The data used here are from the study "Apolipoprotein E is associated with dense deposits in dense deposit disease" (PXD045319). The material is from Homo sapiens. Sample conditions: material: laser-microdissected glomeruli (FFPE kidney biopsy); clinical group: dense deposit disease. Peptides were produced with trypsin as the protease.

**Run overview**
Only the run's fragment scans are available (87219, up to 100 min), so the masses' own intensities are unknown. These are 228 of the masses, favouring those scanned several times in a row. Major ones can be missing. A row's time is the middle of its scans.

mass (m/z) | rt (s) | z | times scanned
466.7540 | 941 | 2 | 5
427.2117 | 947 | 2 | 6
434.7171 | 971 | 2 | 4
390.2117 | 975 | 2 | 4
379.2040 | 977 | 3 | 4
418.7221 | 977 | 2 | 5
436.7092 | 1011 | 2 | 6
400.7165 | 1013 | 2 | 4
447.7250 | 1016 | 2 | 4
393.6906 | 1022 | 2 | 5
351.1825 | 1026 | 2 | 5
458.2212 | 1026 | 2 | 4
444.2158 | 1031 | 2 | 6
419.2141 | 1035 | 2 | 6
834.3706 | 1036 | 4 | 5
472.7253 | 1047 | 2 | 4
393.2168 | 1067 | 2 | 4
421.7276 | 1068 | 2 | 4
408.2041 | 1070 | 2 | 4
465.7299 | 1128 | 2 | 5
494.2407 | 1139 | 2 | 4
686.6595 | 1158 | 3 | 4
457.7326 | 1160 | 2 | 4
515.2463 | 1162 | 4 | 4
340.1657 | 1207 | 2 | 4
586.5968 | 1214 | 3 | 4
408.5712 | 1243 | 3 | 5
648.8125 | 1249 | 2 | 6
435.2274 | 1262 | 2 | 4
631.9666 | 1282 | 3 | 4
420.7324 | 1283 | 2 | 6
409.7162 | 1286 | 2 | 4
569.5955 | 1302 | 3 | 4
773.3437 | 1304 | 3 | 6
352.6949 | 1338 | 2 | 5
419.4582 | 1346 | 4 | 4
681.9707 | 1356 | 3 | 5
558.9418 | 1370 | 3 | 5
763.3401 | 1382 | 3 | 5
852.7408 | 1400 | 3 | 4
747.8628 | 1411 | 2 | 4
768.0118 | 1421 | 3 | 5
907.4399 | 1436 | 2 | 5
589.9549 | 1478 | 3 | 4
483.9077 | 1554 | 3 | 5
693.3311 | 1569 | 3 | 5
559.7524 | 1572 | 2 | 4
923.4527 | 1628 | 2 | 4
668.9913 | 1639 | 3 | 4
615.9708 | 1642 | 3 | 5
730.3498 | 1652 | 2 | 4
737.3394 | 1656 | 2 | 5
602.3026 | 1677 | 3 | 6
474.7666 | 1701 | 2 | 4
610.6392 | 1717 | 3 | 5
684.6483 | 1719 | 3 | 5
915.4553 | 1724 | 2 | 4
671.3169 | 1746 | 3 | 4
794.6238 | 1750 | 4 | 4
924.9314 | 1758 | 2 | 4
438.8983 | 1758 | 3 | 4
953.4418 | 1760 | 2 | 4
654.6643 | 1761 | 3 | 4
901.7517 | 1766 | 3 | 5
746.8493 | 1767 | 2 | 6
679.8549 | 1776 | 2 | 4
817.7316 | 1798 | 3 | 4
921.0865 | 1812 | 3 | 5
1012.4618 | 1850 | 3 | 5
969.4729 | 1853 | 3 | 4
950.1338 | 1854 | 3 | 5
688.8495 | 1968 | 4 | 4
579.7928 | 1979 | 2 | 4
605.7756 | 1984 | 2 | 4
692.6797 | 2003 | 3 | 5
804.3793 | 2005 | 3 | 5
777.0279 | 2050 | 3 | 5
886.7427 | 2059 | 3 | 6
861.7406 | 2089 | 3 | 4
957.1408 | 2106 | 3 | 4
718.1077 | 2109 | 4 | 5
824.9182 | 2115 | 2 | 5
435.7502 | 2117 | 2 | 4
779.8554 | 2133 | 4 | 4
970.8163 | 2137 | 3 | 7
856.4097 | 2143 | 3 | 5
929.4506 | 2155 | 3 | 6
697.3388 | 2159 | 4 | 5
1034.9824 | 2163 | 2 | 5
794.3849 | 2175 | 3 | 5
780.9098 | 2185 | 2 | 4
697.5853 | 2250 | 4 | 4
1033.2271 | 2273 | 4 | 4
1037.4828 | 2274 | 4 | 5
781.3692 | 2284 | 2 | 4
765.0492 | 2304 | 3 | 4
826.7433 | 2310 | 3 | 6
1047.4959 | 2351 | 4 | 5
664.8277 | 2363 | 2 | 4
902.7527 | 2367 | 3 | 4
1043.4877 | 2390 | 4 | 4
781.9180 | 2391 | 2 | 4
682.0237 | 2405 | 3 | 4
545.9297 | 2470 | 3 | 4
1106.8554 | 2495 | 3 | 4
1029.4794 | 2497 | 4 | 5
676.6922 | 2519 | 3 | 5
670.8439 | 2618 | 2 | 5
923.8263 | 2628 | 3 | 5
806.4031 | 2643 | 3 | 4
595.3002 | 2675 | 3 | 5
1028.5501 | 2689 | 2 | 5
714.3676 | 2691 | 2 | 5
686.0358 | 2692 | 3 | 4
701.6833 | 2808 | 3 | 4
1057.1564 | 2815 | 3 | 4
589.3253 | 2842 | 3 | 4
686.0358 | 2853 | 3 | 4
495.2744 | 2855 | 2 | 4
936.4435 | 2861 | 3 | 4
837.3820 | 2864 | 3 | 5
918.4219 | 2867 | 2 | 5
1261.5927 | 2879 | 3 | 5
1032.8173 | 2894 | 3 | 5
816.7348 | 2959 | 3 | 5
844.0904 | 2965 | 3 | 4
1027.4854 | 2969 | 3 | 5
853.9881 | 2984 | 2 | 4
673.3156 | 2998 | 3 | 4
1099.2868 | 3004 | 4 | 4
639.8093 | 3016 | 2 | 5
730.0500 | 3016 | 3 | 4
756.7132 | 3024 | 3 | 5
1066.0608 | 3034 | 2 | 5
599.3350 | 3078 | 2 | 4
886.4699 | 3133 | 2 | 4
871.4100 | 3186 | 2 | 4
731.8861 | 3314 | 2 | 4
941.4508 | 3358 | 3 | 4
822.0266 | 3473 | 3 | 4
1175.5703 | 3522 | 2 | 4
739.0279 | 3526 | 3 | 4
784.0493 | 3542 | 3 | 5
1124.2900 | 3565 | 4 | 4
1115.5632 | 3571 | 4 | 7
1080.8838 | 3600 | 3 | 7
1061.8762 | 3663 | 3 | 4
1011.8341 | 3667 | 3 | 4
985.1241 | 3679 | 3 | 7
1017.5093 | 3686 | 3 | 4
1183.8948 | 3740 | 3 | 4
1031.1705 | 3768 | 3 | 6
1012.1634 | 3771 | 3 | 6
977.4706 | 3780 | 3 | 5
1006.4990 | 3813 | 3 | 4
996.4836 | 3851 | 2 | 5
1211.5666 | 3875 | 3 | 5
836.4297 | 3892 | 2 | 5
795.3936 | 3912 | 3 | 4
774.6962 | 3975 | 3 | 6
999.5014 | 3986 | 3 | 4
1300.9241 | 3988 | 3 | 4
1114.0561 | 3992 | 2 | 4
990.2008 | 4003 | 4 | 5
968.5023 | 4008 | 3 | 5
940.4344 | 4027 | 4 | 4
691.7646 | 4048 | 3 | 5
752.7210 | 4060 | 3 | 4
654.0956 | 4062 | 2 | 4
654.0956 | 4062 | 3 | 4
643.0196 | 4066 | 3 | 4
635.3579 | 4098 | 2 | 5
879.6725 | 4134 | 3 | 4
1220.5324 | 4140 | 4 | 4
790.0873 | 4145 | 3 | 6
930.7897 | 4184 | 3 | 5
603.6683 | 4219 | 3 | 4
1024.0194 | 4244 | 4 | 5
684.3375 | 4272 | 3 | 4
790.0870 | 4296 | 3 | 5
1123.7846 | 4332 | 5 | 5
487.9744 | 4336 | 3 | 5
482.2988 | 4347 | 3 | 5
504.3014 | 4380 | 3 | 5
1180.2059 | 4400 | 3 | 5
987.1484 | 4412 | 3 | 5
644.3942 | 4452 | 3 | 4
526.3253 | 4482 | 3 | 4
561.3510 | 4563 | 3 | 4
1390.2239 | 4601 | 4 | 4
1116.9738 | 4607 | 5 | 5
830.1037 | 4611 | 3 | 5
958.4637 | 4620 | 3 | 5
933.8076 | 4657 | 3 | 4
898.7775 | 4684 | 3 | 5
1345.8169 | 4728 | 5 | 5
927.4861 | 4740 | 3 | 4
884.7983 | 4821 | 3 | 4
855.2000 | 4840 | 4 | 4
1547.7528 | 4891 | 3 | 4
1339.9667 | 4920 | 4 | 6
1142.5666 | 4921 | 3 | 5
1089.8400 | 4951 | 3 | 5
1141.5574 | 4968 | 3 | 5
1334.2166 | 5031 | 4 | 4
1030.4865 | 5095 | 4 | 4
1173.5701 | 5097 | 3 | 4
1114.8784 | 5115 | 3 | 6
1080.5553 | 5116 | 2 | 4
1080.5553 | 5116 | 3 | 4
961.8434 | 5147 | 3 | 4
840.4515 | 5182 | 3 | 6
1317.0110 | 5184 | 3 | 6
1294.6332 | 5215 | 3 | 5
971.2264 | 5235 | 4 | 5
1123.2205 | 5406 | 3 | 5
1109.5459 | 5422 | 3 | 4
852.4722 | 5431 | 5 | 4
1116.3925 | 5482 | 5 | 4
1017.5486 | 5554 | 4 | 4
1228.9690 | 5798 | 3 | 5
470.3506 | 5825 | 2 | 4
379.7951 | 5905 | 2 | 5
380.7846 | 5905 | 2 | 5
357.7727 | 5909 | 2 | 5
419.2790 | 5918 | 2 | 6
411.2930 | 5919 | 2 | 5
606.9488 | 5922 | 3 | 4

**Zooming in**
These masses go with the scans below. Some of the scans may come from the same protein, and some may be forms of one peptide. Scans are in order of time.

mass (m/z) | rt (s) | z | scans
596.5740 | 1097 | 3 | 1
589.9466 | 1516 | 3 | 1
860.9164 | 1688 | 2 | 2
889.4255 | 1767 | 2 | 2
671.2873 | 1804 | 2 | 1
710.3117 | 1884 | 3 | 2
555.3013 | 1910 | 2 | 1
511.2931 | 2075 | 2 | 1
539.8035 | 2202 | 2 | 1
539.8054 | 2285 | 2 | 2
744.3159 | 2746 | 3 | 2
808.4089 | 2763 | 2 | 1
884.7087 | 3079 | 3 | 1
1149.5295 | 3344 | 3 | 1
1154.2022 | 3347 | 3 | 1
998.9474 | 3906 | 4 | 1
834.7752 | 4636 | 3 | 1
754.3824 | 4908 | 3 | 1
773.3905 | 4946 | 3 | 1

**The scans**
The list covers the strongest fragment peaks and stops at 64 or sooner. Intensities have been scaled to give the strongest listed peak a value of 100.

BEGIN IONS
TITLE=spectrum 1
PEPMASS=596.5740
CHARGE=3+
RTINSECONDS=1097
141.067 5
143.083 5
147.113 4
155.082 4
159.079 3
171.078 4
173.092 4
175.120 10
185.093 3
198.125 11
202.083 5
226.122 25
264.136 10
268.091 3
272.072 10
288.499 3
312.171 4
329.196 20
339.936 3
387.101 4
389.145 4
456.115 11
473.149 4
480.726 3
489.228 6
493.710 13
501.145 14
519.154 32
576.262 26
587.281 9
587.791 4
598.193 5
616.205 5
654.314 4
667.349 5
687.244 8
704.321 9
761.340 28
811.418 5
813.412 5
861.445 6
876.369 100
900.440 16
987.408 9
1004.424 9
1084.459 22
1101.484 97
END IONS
Fragment matches: 141.07 is int AS-H2O, 155.08 is int PG, 159.08 is int AS, 175.12 is y1, 198.13 is int PQ-CO, 226.12 is int PQ, 272.07 is b2-H2O, 312.17 is y3-NH3, 329.20 is y3, 387.10 is b3-H2O, 489.23 is y4, 493.71 is y10-H2O^2+, 501.15 is b4-H2O, 519.15 is b4, 576.26 is y5, 598.19 is b5-H2O, 616.21 is b5, 687.24 is b6, 704.32 is y7, 761.34 is y8, 876.37 is y9, 987.41 is y10-NH3, 1004.42 is y10, 1084.46 is y11-NH3, 1101.48 is y11
Suggested sequence: EC(cam)DNPAPQN(deam)GGASC(cam)PGR
Match probability: 0.99
Next best: none

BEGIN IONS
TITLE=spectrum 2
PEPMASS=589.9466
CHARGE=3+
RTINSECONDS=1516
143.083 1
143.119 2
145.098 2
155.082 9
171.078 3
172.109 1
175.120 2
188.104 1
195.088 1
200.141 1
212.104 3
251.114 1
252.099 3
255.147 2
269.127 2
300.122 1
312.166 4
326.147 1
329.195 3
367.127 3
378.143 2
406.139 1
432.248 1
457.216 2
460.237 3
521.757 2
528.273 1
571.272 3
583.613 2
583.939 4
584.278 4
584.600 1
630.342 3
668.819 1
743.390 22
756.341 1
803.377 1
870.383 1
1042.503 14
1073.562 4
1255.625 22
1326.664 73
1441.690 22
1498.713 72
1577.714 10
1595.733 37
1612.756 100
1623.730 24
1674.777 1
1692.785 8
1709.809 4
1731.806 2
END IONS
Fragment matches: no assignments
Suggested sequence: unidentified

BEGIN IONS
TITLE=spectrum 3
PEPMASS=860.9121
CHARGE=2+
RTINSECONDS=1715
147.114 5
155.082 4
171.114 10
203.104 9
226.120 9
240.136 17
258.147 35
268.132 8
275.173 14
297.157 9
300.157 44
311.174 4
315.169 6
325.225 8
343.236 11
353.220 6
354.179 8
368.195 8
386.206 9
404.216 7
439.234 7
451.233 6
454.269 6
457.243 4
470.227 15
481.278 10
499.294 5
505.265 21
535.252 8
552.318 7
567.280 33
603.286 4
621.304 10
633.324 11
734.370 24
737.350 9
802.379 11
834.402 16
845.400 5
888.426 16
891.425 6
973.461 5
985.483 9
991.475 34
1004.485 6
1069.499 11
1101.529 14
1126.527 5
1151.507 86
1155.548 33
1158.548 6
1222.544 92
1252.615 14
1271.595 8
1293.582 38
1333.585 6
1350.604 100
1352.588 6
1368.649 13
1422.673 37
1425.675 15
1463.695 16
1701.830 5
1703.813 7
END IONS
Fragment matches: 147.11 is y1, 171.11 is b2, 240.14 is b3-H2O, 258.15 is b3, 275.17 is y3, 315.17 is int GSLG, 353.22 is b4-H2O, 386.21 is y4-H2O, 404.22 is y4, 481.28 is b6-H2O, 499.29 is b6, 505.27 is y5, 552.32 is b7-H2O, 633.32 is y6, 734.37 is y7, 845.40 is y8-NH3, 973.46 is y9-H2O, 991.48 is y9, 1151.51 is y10, 1222.54 is y11, 1293.58 is y12, 1333.59 is y13-NH3, 1350.60 is y13, 1463.70 is y14
Suggested sequence: LGSLGAAC(cam)EQTQTEGAK
Match probability: 0.99
Next best: none

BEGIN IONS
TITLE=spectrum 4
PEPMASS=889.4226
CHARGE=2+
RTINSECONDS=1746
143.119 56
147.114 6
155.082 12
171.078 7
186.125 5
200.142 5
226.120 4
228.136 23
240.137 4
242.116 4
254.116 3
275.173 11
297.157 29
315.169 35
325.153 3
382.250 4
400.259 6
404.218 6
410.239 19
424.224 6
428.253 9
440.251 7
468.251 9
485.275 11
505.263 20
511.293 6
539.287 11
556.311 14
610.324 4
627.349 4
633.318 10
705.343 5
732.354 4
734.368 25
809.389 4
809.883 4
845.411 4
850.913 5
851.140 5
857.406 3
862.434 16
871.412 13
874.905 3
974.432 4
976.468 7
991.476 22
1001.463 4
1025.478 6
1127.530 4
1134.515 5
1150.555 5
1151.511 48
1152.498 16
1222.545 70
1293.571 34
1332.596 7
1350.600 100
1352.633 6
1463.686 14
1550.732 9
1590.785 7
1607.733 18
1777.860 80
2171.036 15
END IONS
Against scan 3, the neutral mass is about 57.02 Da heavier. Recurring here: scan 3's y6, y7, y9, y10, y11, y12, y13 and y14. Moved by the same mass: that scan's b2 to 228.14, b3 to 315.17, b6 to 556.31.
Fragment matches: 143.12 is a1, 147.11 is y1, 200.14 is a2, 228.14 is b2, 275.17 is y3, 297.16 is b3-H2O, 315.17 is b3, 400.26 is a4, 404.22 is y4, 410.24 is b4-H2O, 428.25 is b4, 485.28 is b5, 505.26 is y5, 556.31 is b6, 627.35 is b7, 633.32 is y6, 732.35 is y14^2+, 734.37 is y7, 845.41 is y8-NH3, 862.43 is y8, 974.43 is y9-NH3, 991.48 is y9, 1127.53 is b11-H2O, 1151.51 is y10, 1222.55 is y11, 1293.57 is y12, 1332.60 is y13-H2O, 1350.60 is y13, 1463.69 is y14, 1550.73 is y15, 1607.73 is y16, 1777.86 is parent
Suggested sequence: (cam)-LGSLGAAC(cam)EQTQTEGAK
Match probability: 0.55
Next best: none

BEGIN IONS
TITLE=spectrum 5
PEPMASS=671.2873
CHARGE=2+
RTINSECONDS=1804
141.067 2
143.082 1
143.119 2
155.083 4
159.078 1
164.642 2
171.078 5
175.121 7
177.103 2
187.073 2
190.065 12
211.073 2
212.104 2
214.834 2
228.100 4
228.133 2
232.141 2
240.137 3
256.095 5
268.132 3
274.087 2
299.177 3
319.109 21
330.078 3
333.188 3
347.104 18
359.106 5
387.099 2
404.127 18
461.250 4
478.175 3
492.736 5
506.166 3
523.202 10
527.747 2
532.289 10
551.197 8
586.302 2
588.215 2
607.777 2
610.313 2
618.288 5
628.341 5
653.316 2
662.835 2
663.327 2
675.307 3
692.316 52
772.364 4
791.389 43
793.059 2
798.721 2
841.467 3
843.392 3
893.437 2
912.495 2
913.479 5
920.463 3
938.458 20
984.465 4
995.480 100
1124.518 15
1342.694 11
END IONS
Fragment matches: 141.07 is int TG-H2O, 159.08 is int TG, 175.12 is y1, 187.07 is int EG, 190.07 is a1, 232.14 is y2, 319.11 is a2, 333.19 is y3, 347.10 is b2, 404.13 is b3, 461.25 is y4, 523.20 is a4, 532.29 is y5, 551.20 is b4, 692.32 is y6, 791.39 is y7, 938.46 is y8, 995.48 is y9, 1124.52 is y10
Suggested sequence: (cam)-C(cam)EGFVC(cam)AQTGR
Match probability: 0.90
Next best: none

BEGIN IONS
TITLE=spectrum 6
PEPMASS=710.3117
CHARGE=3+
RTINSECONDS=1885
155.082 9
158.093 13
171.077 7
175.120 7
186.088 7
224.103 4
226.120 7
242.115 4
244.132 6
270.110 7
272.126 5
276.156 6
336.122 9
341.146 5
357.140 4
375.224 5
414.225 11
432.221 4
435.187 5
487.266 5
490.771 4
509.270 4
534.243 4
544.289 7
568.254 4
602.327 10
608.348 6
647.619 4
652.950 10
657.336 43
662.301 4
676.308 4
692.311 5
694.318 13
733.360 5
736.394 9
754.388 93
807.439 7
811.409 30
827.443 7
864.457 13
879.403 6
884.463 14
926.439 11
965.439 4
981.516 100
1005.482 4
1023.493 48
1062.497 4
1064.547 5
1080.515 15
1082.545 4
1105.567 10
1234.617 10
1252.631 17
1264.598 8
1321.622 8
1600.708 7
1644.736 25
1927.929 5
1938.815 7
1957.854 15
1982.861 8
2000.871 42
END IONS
Fragment matches: 276.16 is y2
Suggested sequence: VALGN(deam)YSADFEHNDAM(ox)TEK
Match probability: 0.10
Next best: VALGNYSADFEHN(deam)DAM(ox)TEK - 0.05; VALGNYSADFEHNDAM(ox)TEK with an M+1 precursor - 0.05

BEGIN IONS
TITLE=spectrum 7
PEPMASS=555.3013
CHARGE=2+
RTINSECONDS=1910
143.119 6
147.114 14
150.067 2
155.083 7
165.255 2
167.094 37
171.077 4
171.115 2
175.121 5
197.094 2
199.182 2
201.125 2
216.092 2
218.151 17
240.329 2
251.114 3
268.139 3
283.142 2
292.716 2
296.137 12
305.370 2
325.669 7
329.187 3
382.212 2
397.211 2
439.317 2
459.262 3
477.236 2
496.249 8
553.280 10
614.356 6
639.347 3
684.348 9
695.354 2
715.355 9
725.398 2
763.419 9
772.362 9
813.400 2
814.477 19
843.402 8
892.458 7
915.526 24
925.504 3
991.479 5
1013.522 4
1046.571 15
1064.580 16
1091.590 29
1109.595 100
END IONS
Fragment matches: 143.12 is int LG-CO, 147.11 is y1, 155.08 is int GP, 167.09 is a1, 171.12 is int LG, 201.13 is y2-NH3, 218.15 is y2, 268.14 is a2, 296.14 is b2, 325.67 is b6^2+, 329.19 is y3-H2O, 382.21 is b7^2+, 397.21 is int GPLE, 496.25 is b4, 553.28 is b5, 614.36 is y6, 763.42 is b7, 814.48 is y8, 892.46 is b8, 915.53 is y9
Suggested sequence: H(cam)TSLGPLEAK
Match probability: 0.65
Next best: (cam)-HTSLGPLEAK - 0.25

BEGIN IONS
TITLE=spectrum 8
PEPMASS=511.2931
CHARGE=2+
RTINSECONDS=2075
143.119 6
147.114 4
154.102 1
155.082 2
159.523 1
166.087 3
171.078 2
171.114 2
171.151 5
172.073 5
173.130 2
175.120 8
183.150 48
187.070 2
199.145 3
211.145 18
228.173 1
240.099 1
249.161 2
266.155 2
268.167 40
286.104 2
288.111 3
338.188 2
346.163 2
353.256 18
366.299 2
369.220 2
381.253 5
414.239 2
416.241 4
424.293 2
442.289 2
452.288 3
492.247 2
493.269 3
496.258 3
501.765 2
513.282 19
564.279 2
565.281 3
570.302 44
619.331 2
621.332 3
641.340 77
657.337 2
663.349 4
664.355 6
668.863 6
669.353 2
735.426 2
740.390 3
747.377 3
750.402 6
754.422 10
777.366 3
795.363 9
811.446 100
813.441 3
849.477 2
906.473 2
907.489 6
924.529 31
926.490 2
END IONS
Fragment matches: 143.12 is int GL-CO, 155.08 is int PG, 171.11 is int GL, 175.12 is y1, 183.15 is a2, 211.15 is b2, 268.17 is b3, 353.26 is a4, 381.25 is b4, 641.34 is y5, 754.42 is y6, 811.45 is y7
Suggested sequence: LPGLELSHR
Match probability: 0.60
Next best: PLGLELSHR - 0.20

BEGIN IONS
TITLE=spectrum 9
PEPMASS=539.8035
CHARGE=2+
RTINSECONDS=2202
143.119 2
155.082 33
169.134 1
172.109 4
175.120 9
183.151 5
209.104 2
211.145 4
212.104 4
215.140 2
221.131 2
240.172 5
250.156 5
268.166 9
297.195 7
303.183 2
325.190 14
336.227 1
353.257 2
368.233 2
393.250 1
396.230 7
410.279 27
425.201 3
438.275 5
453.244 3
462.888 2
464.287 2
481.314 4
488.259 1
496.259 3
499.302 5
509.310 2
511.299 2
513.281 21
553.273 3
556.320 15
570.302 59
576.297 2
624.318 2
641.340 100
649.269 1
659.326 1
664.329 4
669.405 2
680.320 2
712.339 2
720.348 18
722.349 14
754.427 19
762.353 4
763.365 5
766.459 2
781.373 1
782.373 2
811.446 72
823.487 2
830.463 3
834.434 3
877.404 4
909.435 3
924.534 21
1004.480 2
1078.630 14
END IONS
Fragment matches: no assignments
Suggested sequence: unassigned

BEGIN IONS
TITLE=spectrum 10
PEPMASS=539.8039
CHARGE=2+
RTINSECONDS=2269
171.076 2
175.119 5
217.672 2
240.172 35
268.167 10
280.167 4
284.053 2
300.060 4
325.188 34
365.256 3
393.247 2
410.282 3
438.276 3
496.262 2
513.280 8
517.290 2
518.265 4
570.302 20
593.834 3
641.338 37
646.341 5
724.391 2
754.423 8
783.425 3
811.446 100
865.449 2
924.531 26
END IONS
Fragment matches: 175.12 is y1, 240.17 is a2, 268.17 is b2, 325.19 is b3, 438.28 is b4, 641.34 is y5, 754.42 is y6, 811.45 is y7
Suggested sequence: (cam)-LPGLELSHR
Match probability: 0.55
Next best: PVQLTDHIR - 0.05

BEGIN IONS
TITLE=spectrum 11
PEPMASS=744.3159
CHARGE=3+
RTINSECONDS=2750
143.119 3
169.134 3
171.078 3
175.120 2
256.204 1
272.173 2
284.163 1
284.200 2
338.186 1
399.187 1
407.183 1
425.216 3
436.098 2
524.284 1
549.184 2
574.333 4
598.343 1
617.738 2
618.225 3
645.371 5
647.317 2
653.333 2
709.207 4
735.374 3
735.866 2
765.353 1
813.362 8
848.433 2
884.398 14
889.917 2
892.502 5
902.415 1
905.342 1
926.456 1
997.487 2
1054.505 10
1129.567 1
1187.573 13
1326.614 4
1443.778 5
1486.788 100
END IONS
Fragment matches: 175.12 is y1, 338.19 is y2, 407.18 is y6^2+, 425.22 is y3, 436.10 is b3, 524.28 is y4, 549.18 is b4, 653.33 is y5, 709.21 is b5, 813.36 is y6, 884.40 is y7, 889.92 is y16-NH3^2+, 905.34 is b7, 997.49 is y8, 1054.51 is y9, 1326.61 is y12
Suggested sequence: C(cam)DC(cam)IC(cam)PVGSQGLAC(cam)EVSYR
Match probability: 0.99
Next best: none

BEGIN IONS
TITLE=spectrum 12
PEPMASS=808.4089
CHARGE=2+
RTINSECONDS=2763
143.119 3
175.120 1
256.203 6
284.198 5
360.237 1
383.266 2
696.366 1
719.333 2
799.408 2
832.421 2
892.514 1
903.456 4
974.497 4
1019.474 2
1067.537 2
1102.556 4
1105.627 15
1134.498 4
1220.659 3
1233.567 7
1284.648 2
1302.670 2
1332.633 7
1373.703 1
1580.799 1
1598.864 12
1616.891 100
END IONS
Fragment matches: 175.12 is y1, 719.33 is y6, 799.41 is parent-H2O^2+, 832.42 is y7, 903.46 is y8, 974.50 is y9, 1102.56 is y10, 1284.65 is y12-H2O, 1302.67 is y12, 1373.70 is y13
Suggested sequence: QNASLQAAITDAEQR
Match probability: 0.90
Next best: none

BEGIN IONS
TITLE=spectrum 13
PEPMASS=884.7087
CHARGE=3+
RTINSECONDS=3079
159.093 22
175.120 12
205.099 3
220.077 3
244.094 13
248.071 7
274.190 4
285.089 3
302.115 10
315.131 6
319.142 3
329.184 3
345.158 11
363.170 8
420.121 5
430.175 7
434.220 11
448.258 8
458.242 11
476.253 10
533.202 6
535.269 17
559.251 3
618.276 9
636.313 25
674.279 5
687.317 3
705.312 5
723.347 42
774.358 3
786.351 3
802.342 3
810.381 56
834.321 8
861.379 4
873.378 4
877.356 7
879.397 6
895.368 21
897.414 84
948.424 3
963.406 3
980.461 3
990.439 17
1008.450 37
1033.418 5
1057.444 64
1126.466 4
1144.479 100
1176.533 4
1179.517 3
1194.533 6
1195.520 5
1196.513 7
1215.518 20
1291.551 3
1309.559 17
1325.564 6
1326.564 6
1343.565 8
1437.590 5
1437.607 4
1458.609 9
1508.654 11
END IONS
Fragment matches: 159.09 is W immonium, 175.12 is y1, 205.10 is b2, 220.08 is int C(cam)S-CO, 244.09 is int DQ, 248.07 is int C(cam)S, 274.19 is y2, 302.12 is int WD, 315.13 is int DQA, 329.18 is int GGTI, 345.16 is b4-H2O, 363.17 is b4, 420.12 is int C(cam)SGD, 430.18 is int WDQ, 434.22 is y3, 448.26 is a5, 458.24 is b5-H2O, 476.25 is b5, 535.27 is y4, 618.28 is b6-H2O, 636.31 is y5, 705.31 is b7-H2O, 723.35 is y6, 810.38 is y7, 877.36 is b9-H2O, 879.40 is y15^2+, 895.37 is b9, 897.41 is y8, 980.46 is a10, 990.44 is b10-H2O, 1008.45 is b10, 1057.44 is y9, 1126.47 is y10-H2O, 1144.48 is y10, 1176.53 is b11-H2O, 1194.53 is b11, 1215.52 is y11, 1291.55 is b12-H2O, 1309.56 is b12, 1325.56 is y12-H2O, 1326.56 is y12-NH3, 1343.57 is y12, 1437.61 is b13, 1458.61 is y13, 1508.65 is b14
Suggested sequence: FGGTIC(cam)SGDIWDQASC(cam)SSSTTC(cam)VR
Match probability: 0.99
Next best: none

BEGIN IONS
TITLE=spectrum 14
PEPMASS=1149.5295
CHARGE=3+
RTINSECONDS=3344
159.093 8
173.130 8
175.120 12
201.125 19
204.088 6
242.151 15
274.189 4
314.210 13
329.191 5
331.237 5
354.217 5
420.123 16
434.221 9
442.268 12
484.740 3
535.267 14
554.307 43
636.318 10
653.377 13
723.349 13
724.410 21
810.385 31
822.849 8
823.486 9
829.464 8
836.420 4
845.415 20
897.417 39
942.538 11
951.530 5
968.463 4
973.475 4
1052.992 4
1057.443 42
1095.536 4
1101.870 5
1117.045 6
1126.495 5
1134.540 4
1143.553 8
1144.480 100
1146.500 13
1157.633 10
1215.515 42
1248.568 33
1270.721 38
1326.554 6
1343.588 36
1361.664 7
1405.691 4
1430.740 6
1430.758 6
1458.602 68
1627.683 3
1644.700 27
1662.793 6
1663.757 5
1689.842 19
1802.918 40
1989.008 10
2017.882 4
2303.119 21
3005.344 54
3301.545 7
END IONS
Against scan 13, this peptide measures about 794.46 Da heavier. Shared peaks include scan 13's y6, y7, y8, y9, y10, y11, y12 and y13. Moved by the same mass: that scan's b4 to 1157.63 (b11 here), b5 to 1270.72 (b12 here), b9 to 1689.84 (b16 here), b10 to 1802.92 (b17 here), b11 to 1989.01 (b18 here).
Fragment matches: 159.09 is W immonium, 173.13 is a2, 175.12 is y1, 201.13 is b2, 242.15 is int LQ, 274.19 is y2, 314.21 is b3, 354.22 is int PNK(me), 420.12 is int C(cam)SGD, 434.22 is y3, 442.27 is b4, 535.27 is y4, 636.32 is y5, 653.38 is b6, 723.35 is y6, 810.39 is y7, 822.85 is y14^2+, 836.42 is b16-H2O^2+, 845.42 is b16^2+, 897.42 is y8, 942.54 is b8, 1057.44 is y9, 1143.55 is b21-NH3^2+, 1144.48 is y10, 1157.63 is b11, 1215.52 is y11, 1270.72 is b12, 1326.55 is y24^2+, 1343.59 is y12, 1430.74 is b13, 1458.60 is y13, 1627.68 is y14-NH3, 1644.70 is y14, 1689.84 is b16, 1802.92 is b17, 1989.01 is b18, 2303.12 is b21, 3005.34 is y27
Suggested sequence: SLLQPNK(me)FGGTIC(cam)SGDIWDQASC(cam)SSSTTC(cam)VR
Match probability: 0.80
Next best: none

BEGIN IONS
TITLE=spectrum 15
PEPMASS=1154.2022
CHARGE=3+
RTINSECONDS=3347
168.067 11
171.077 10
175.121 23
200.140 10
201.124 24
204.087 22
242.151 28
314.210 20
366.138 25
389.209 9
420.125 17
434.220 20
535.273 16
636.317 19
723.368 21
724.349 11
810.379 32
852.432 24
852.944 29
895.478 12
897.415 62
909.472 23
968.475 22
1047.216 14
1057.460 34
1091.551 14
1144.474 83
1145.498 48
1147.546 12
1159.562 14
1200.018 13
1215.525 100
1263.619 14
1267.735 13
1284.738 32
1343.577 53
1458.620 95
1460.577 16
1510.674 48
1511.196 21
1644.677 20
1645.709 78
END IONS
Fragment matches: no assignments
Suggested sequence: no reliable match

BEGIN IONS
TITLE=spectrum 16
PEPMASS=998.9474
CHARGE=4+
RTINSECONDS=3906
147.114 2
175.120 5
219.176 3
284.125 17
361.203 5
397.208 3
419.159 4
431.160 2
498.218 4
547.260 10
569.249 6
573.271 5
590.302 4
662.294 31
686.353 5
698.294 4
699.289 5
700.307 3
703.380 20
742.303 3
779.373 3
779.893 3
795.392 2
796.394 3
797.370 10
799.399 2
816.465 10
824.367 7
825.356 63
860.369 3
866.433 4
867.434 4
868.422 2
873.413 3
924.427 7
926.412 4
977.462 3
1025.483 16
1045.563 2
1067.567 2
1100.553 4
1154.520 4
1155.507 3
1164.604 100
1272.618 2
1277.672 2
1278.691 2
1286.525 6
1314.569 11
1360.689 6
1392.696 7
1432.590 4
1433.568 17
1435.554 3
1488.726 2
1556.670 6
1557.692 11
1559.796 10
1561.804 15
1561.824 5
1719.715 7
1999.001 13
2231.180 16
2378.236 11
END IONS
Fragment matches: 175.12 is y1, 361.20 is y2, 547.26 is y4, 569.25 is y9-NH3^2+, 573.27 is b6-NH3, 590.30 is b6, 662.29 is y5, 686.35 is b7-NH3, 703.38 is b7, 816.47 is b8, 825.36 is y6, 860.37 is y14^2+, 924.43 is y7, 1025.48 is y8, 1045.56 is b10, 1154.52 is y9, 1272.62 is b12-NH3, 1314.57 is y10, 1360.69 is b13, 1488.73 is b14, 1556.67 is y13, 1719.72 is y14
Suggested sequence: AALGYNILTQEDAQSVYDASYYGGQC(cam)ETVYN(deam)GEWR
Match probability: 0.90
Next best: none

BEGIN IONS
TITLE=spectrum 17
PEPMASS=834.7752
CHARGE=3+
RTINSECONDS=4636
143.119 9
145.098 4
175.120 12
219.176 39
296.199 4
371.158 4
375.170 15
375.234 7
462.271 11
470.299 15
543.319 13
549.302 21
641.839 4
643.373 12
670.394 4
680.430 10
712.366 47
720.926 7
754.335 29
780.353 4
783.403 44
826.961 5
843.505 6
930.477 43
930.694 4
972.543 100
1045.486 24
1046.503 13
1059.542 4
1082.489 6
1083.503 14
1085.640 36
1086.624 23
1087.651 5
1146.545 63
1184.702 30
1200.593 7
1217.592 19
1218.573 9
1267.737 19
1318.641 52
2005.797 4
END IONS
Fragment matches: 175.12 is y1, 375.23 is y3, 462.27 is y4, 470.30 is b4, 543.32 is b9^2+, 549.30 is y5, 643.37 is b11^2+, 680.43 is b6, 712.37 is y6, 783.40 is y7, 843.51 is b7, 930.48 is y8, 972.54 is b8, 1045.49 is y9, 1085.64 is b9, 1146.55 is y10, 1184.70 is b10, 1217.59 is y11, 1267.74 is b11-H2O, 1318.64 is y12
Suggested sequence: VK(me)VEPLYELVTATDFAYSSTVR
Match probability: 0.70
Next best: VKVE(me)PLYELVTATDFAYSSTVR - 0.15

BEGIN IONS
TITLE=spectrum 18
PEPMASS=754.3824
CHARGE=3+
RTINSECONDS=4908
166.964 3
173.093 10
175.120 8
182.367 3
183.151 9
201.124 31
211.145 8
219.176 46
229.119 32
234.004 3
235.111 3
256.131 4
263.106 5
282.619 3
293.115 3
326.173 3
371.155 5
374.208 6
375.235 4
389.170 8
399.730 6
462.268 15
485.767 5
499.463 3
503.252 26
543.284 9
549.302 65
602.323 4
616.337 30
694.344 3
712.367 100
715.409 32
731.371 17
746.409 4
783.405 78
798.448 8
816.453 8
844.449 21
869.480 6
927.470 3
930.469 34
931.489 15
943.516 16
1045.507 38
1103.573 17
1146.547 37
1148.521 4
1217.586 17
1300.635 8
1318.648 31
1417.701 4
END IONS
Fragment matches: 173.09 is int TA, 175.12 is y1, 183.15 is int PL-CO, 201.12 is a2, 211.15 is int PL, 229.12 is b2, 235.11 is int AY, 263.11 is int DF, 293.12 is int YE, 326.17 is b3, 374.21 is int PLY, 375.24 is y3, 389.17 is int TATD, 462.27 is y4, 503.25 is int EPLY, 549.30 is y5, 602.32 is b5, 616.34 is int PLYEL, 712.37 is y6, 715.41 is int PLYELV, 731.37 is b6, 783.41 is y7, 816.45 is a7, 844.45 is b7, 930.47 is y8, 943.52 is b8, 1045.51 is y9, 1146.55 is y10, 1217.59 is y11, 1300.64 is y12-H2O, 1318.65 is y12, 1417.70 is y13
Suggested sequence: VEPLYELVTATDFAYSSTVR
Match probability: 0.99
Next best: none

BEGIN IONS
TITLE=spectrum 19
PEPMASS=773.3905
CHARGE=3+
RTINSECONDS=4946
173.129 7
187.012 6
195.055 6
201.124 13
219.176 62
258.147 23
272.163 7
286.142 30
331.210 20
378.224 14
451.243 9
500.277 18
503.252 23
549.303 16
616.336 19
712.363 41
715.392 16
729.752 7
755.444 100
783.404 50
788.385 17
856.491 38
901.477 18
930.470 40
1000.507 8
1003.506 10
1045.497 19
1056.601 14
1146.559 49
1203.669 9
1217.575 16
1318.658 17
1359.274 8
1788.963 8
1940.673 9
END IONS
Against scan 18, this peptide measures about 57.02 Da heavier. Shared peaks include that scan's y5, y6, y7, y8, y9, y10 and y11. Moved by the same mass: scan 18's b2 to 286.14, b6 to 788.39, b7 to 901.48.
Fragment matches: 173.13 is int VT-CO, 201.12 is int VT, 258.15 is a2, 272.16 is int VTA, 286.14 is b2, 503.25 is int EPLY, 549.30 is y5, 616.34 is int PLYEL, 712.36 is y6, 783.40 is y7, 788.39 is b6, 901.48 is b7, 930.47 is y8, 1045.50 is y9, 1146.56 is y10, 1217.58 is y11
Suggested sequence: (cam)-VEPLYELVTATDFAYSSTVR
Match probability: 0.60
Next best: VE(cam)PLYELVTATDFAYSSTVR - 0.10

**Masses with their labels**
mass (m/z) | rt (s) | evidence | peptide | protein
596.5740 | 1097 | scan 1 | EC(cam)DNPAPQN(deam)GGASC(cam)PGR | C8A
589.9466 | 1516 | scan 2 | unlabelled | -
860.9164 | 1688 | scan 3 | LGSLGAAC(cam)EQTQTEGAK | C8A
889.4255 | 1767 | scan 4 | (cam)-LGSLGAAC(cam)EQTQTEGAK (uncertain) | C8A, if the peptide is right
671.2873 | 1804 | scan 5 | (cam)-C(cam)EGFVC(cam)AQTGR | C8B
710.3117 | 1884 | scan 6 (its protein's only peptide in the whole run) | VALGN(deam)YSADFEHNDAM(ox)TEK (only a guess) | LYST, if the peptide is right (rests on one peptide)
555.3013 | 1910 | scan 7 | H(cam)TSLGPLEAK (site uncertain) | C8A
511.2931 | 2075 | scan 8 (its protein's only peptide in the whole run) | LPGLELSHR (uncertain) | MADCAM1, if the peptide is right (rests on one peptide)
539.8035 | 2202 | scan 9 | unlabelled | -
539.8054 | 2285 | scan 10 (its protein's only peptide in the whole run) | (cam)-LPGLELSHR (uncertain) | MADCAM1, if the peptide is right (rests on one peptide)
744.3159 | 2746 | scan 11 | C(cam)DC(cam)IC(cam)PVGSQGLAC(cam)EVSYR | C8B
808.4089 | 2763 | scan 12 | QNASLQAAITDAEQR | KRT78 (or a close relative), a contaminant
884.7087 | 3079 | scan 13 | FGGTIC(cam)SGDIWDQASC(cam)SSSTTC(cam)VR | C8A
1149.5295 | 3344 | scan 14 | SLLQPNK(me)FGGTIC(cam)SGDIWDQASC(cam)SSSTTC(cam)VR (uncertain) | C8A, if the peptide is right
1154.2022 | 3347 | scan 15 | unlabelled | -
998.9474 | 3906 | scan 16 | AALGYNILTQEDAQSVYDASYYGGQC(cam)ETVYN(deam)GEWR | C8A
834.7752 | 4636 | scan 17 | VK(me)VEPLYELVTATDFAYSSTVR (site uncertain) | C8B
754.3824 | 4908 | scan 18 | VEPLYELVTATDFAYSSTVR | C8B
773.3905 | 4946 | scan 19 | (cam)-VEPLYELVTATDFAYSSTVR (uncertain) | C8B, if the peptide is right

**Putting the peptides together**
- Scans 1, 3, 7, 13 and 16: 5 peptides of Complement component C8 alpha chain (C8A, P07357). These scans cover residues 69-92, 152-186, 470-479, 521-537 and 561-577 of its 584 residues. Scans 4 and 14 may belong here too.
- Scans 5, 11, 17 and 18: 4 peptides of Complement component C8 beta chain (C8B, P07358). These scans cover residues 122-132, 465-486 and 521-539 of its 591 residues. Scan 19 may belong here too.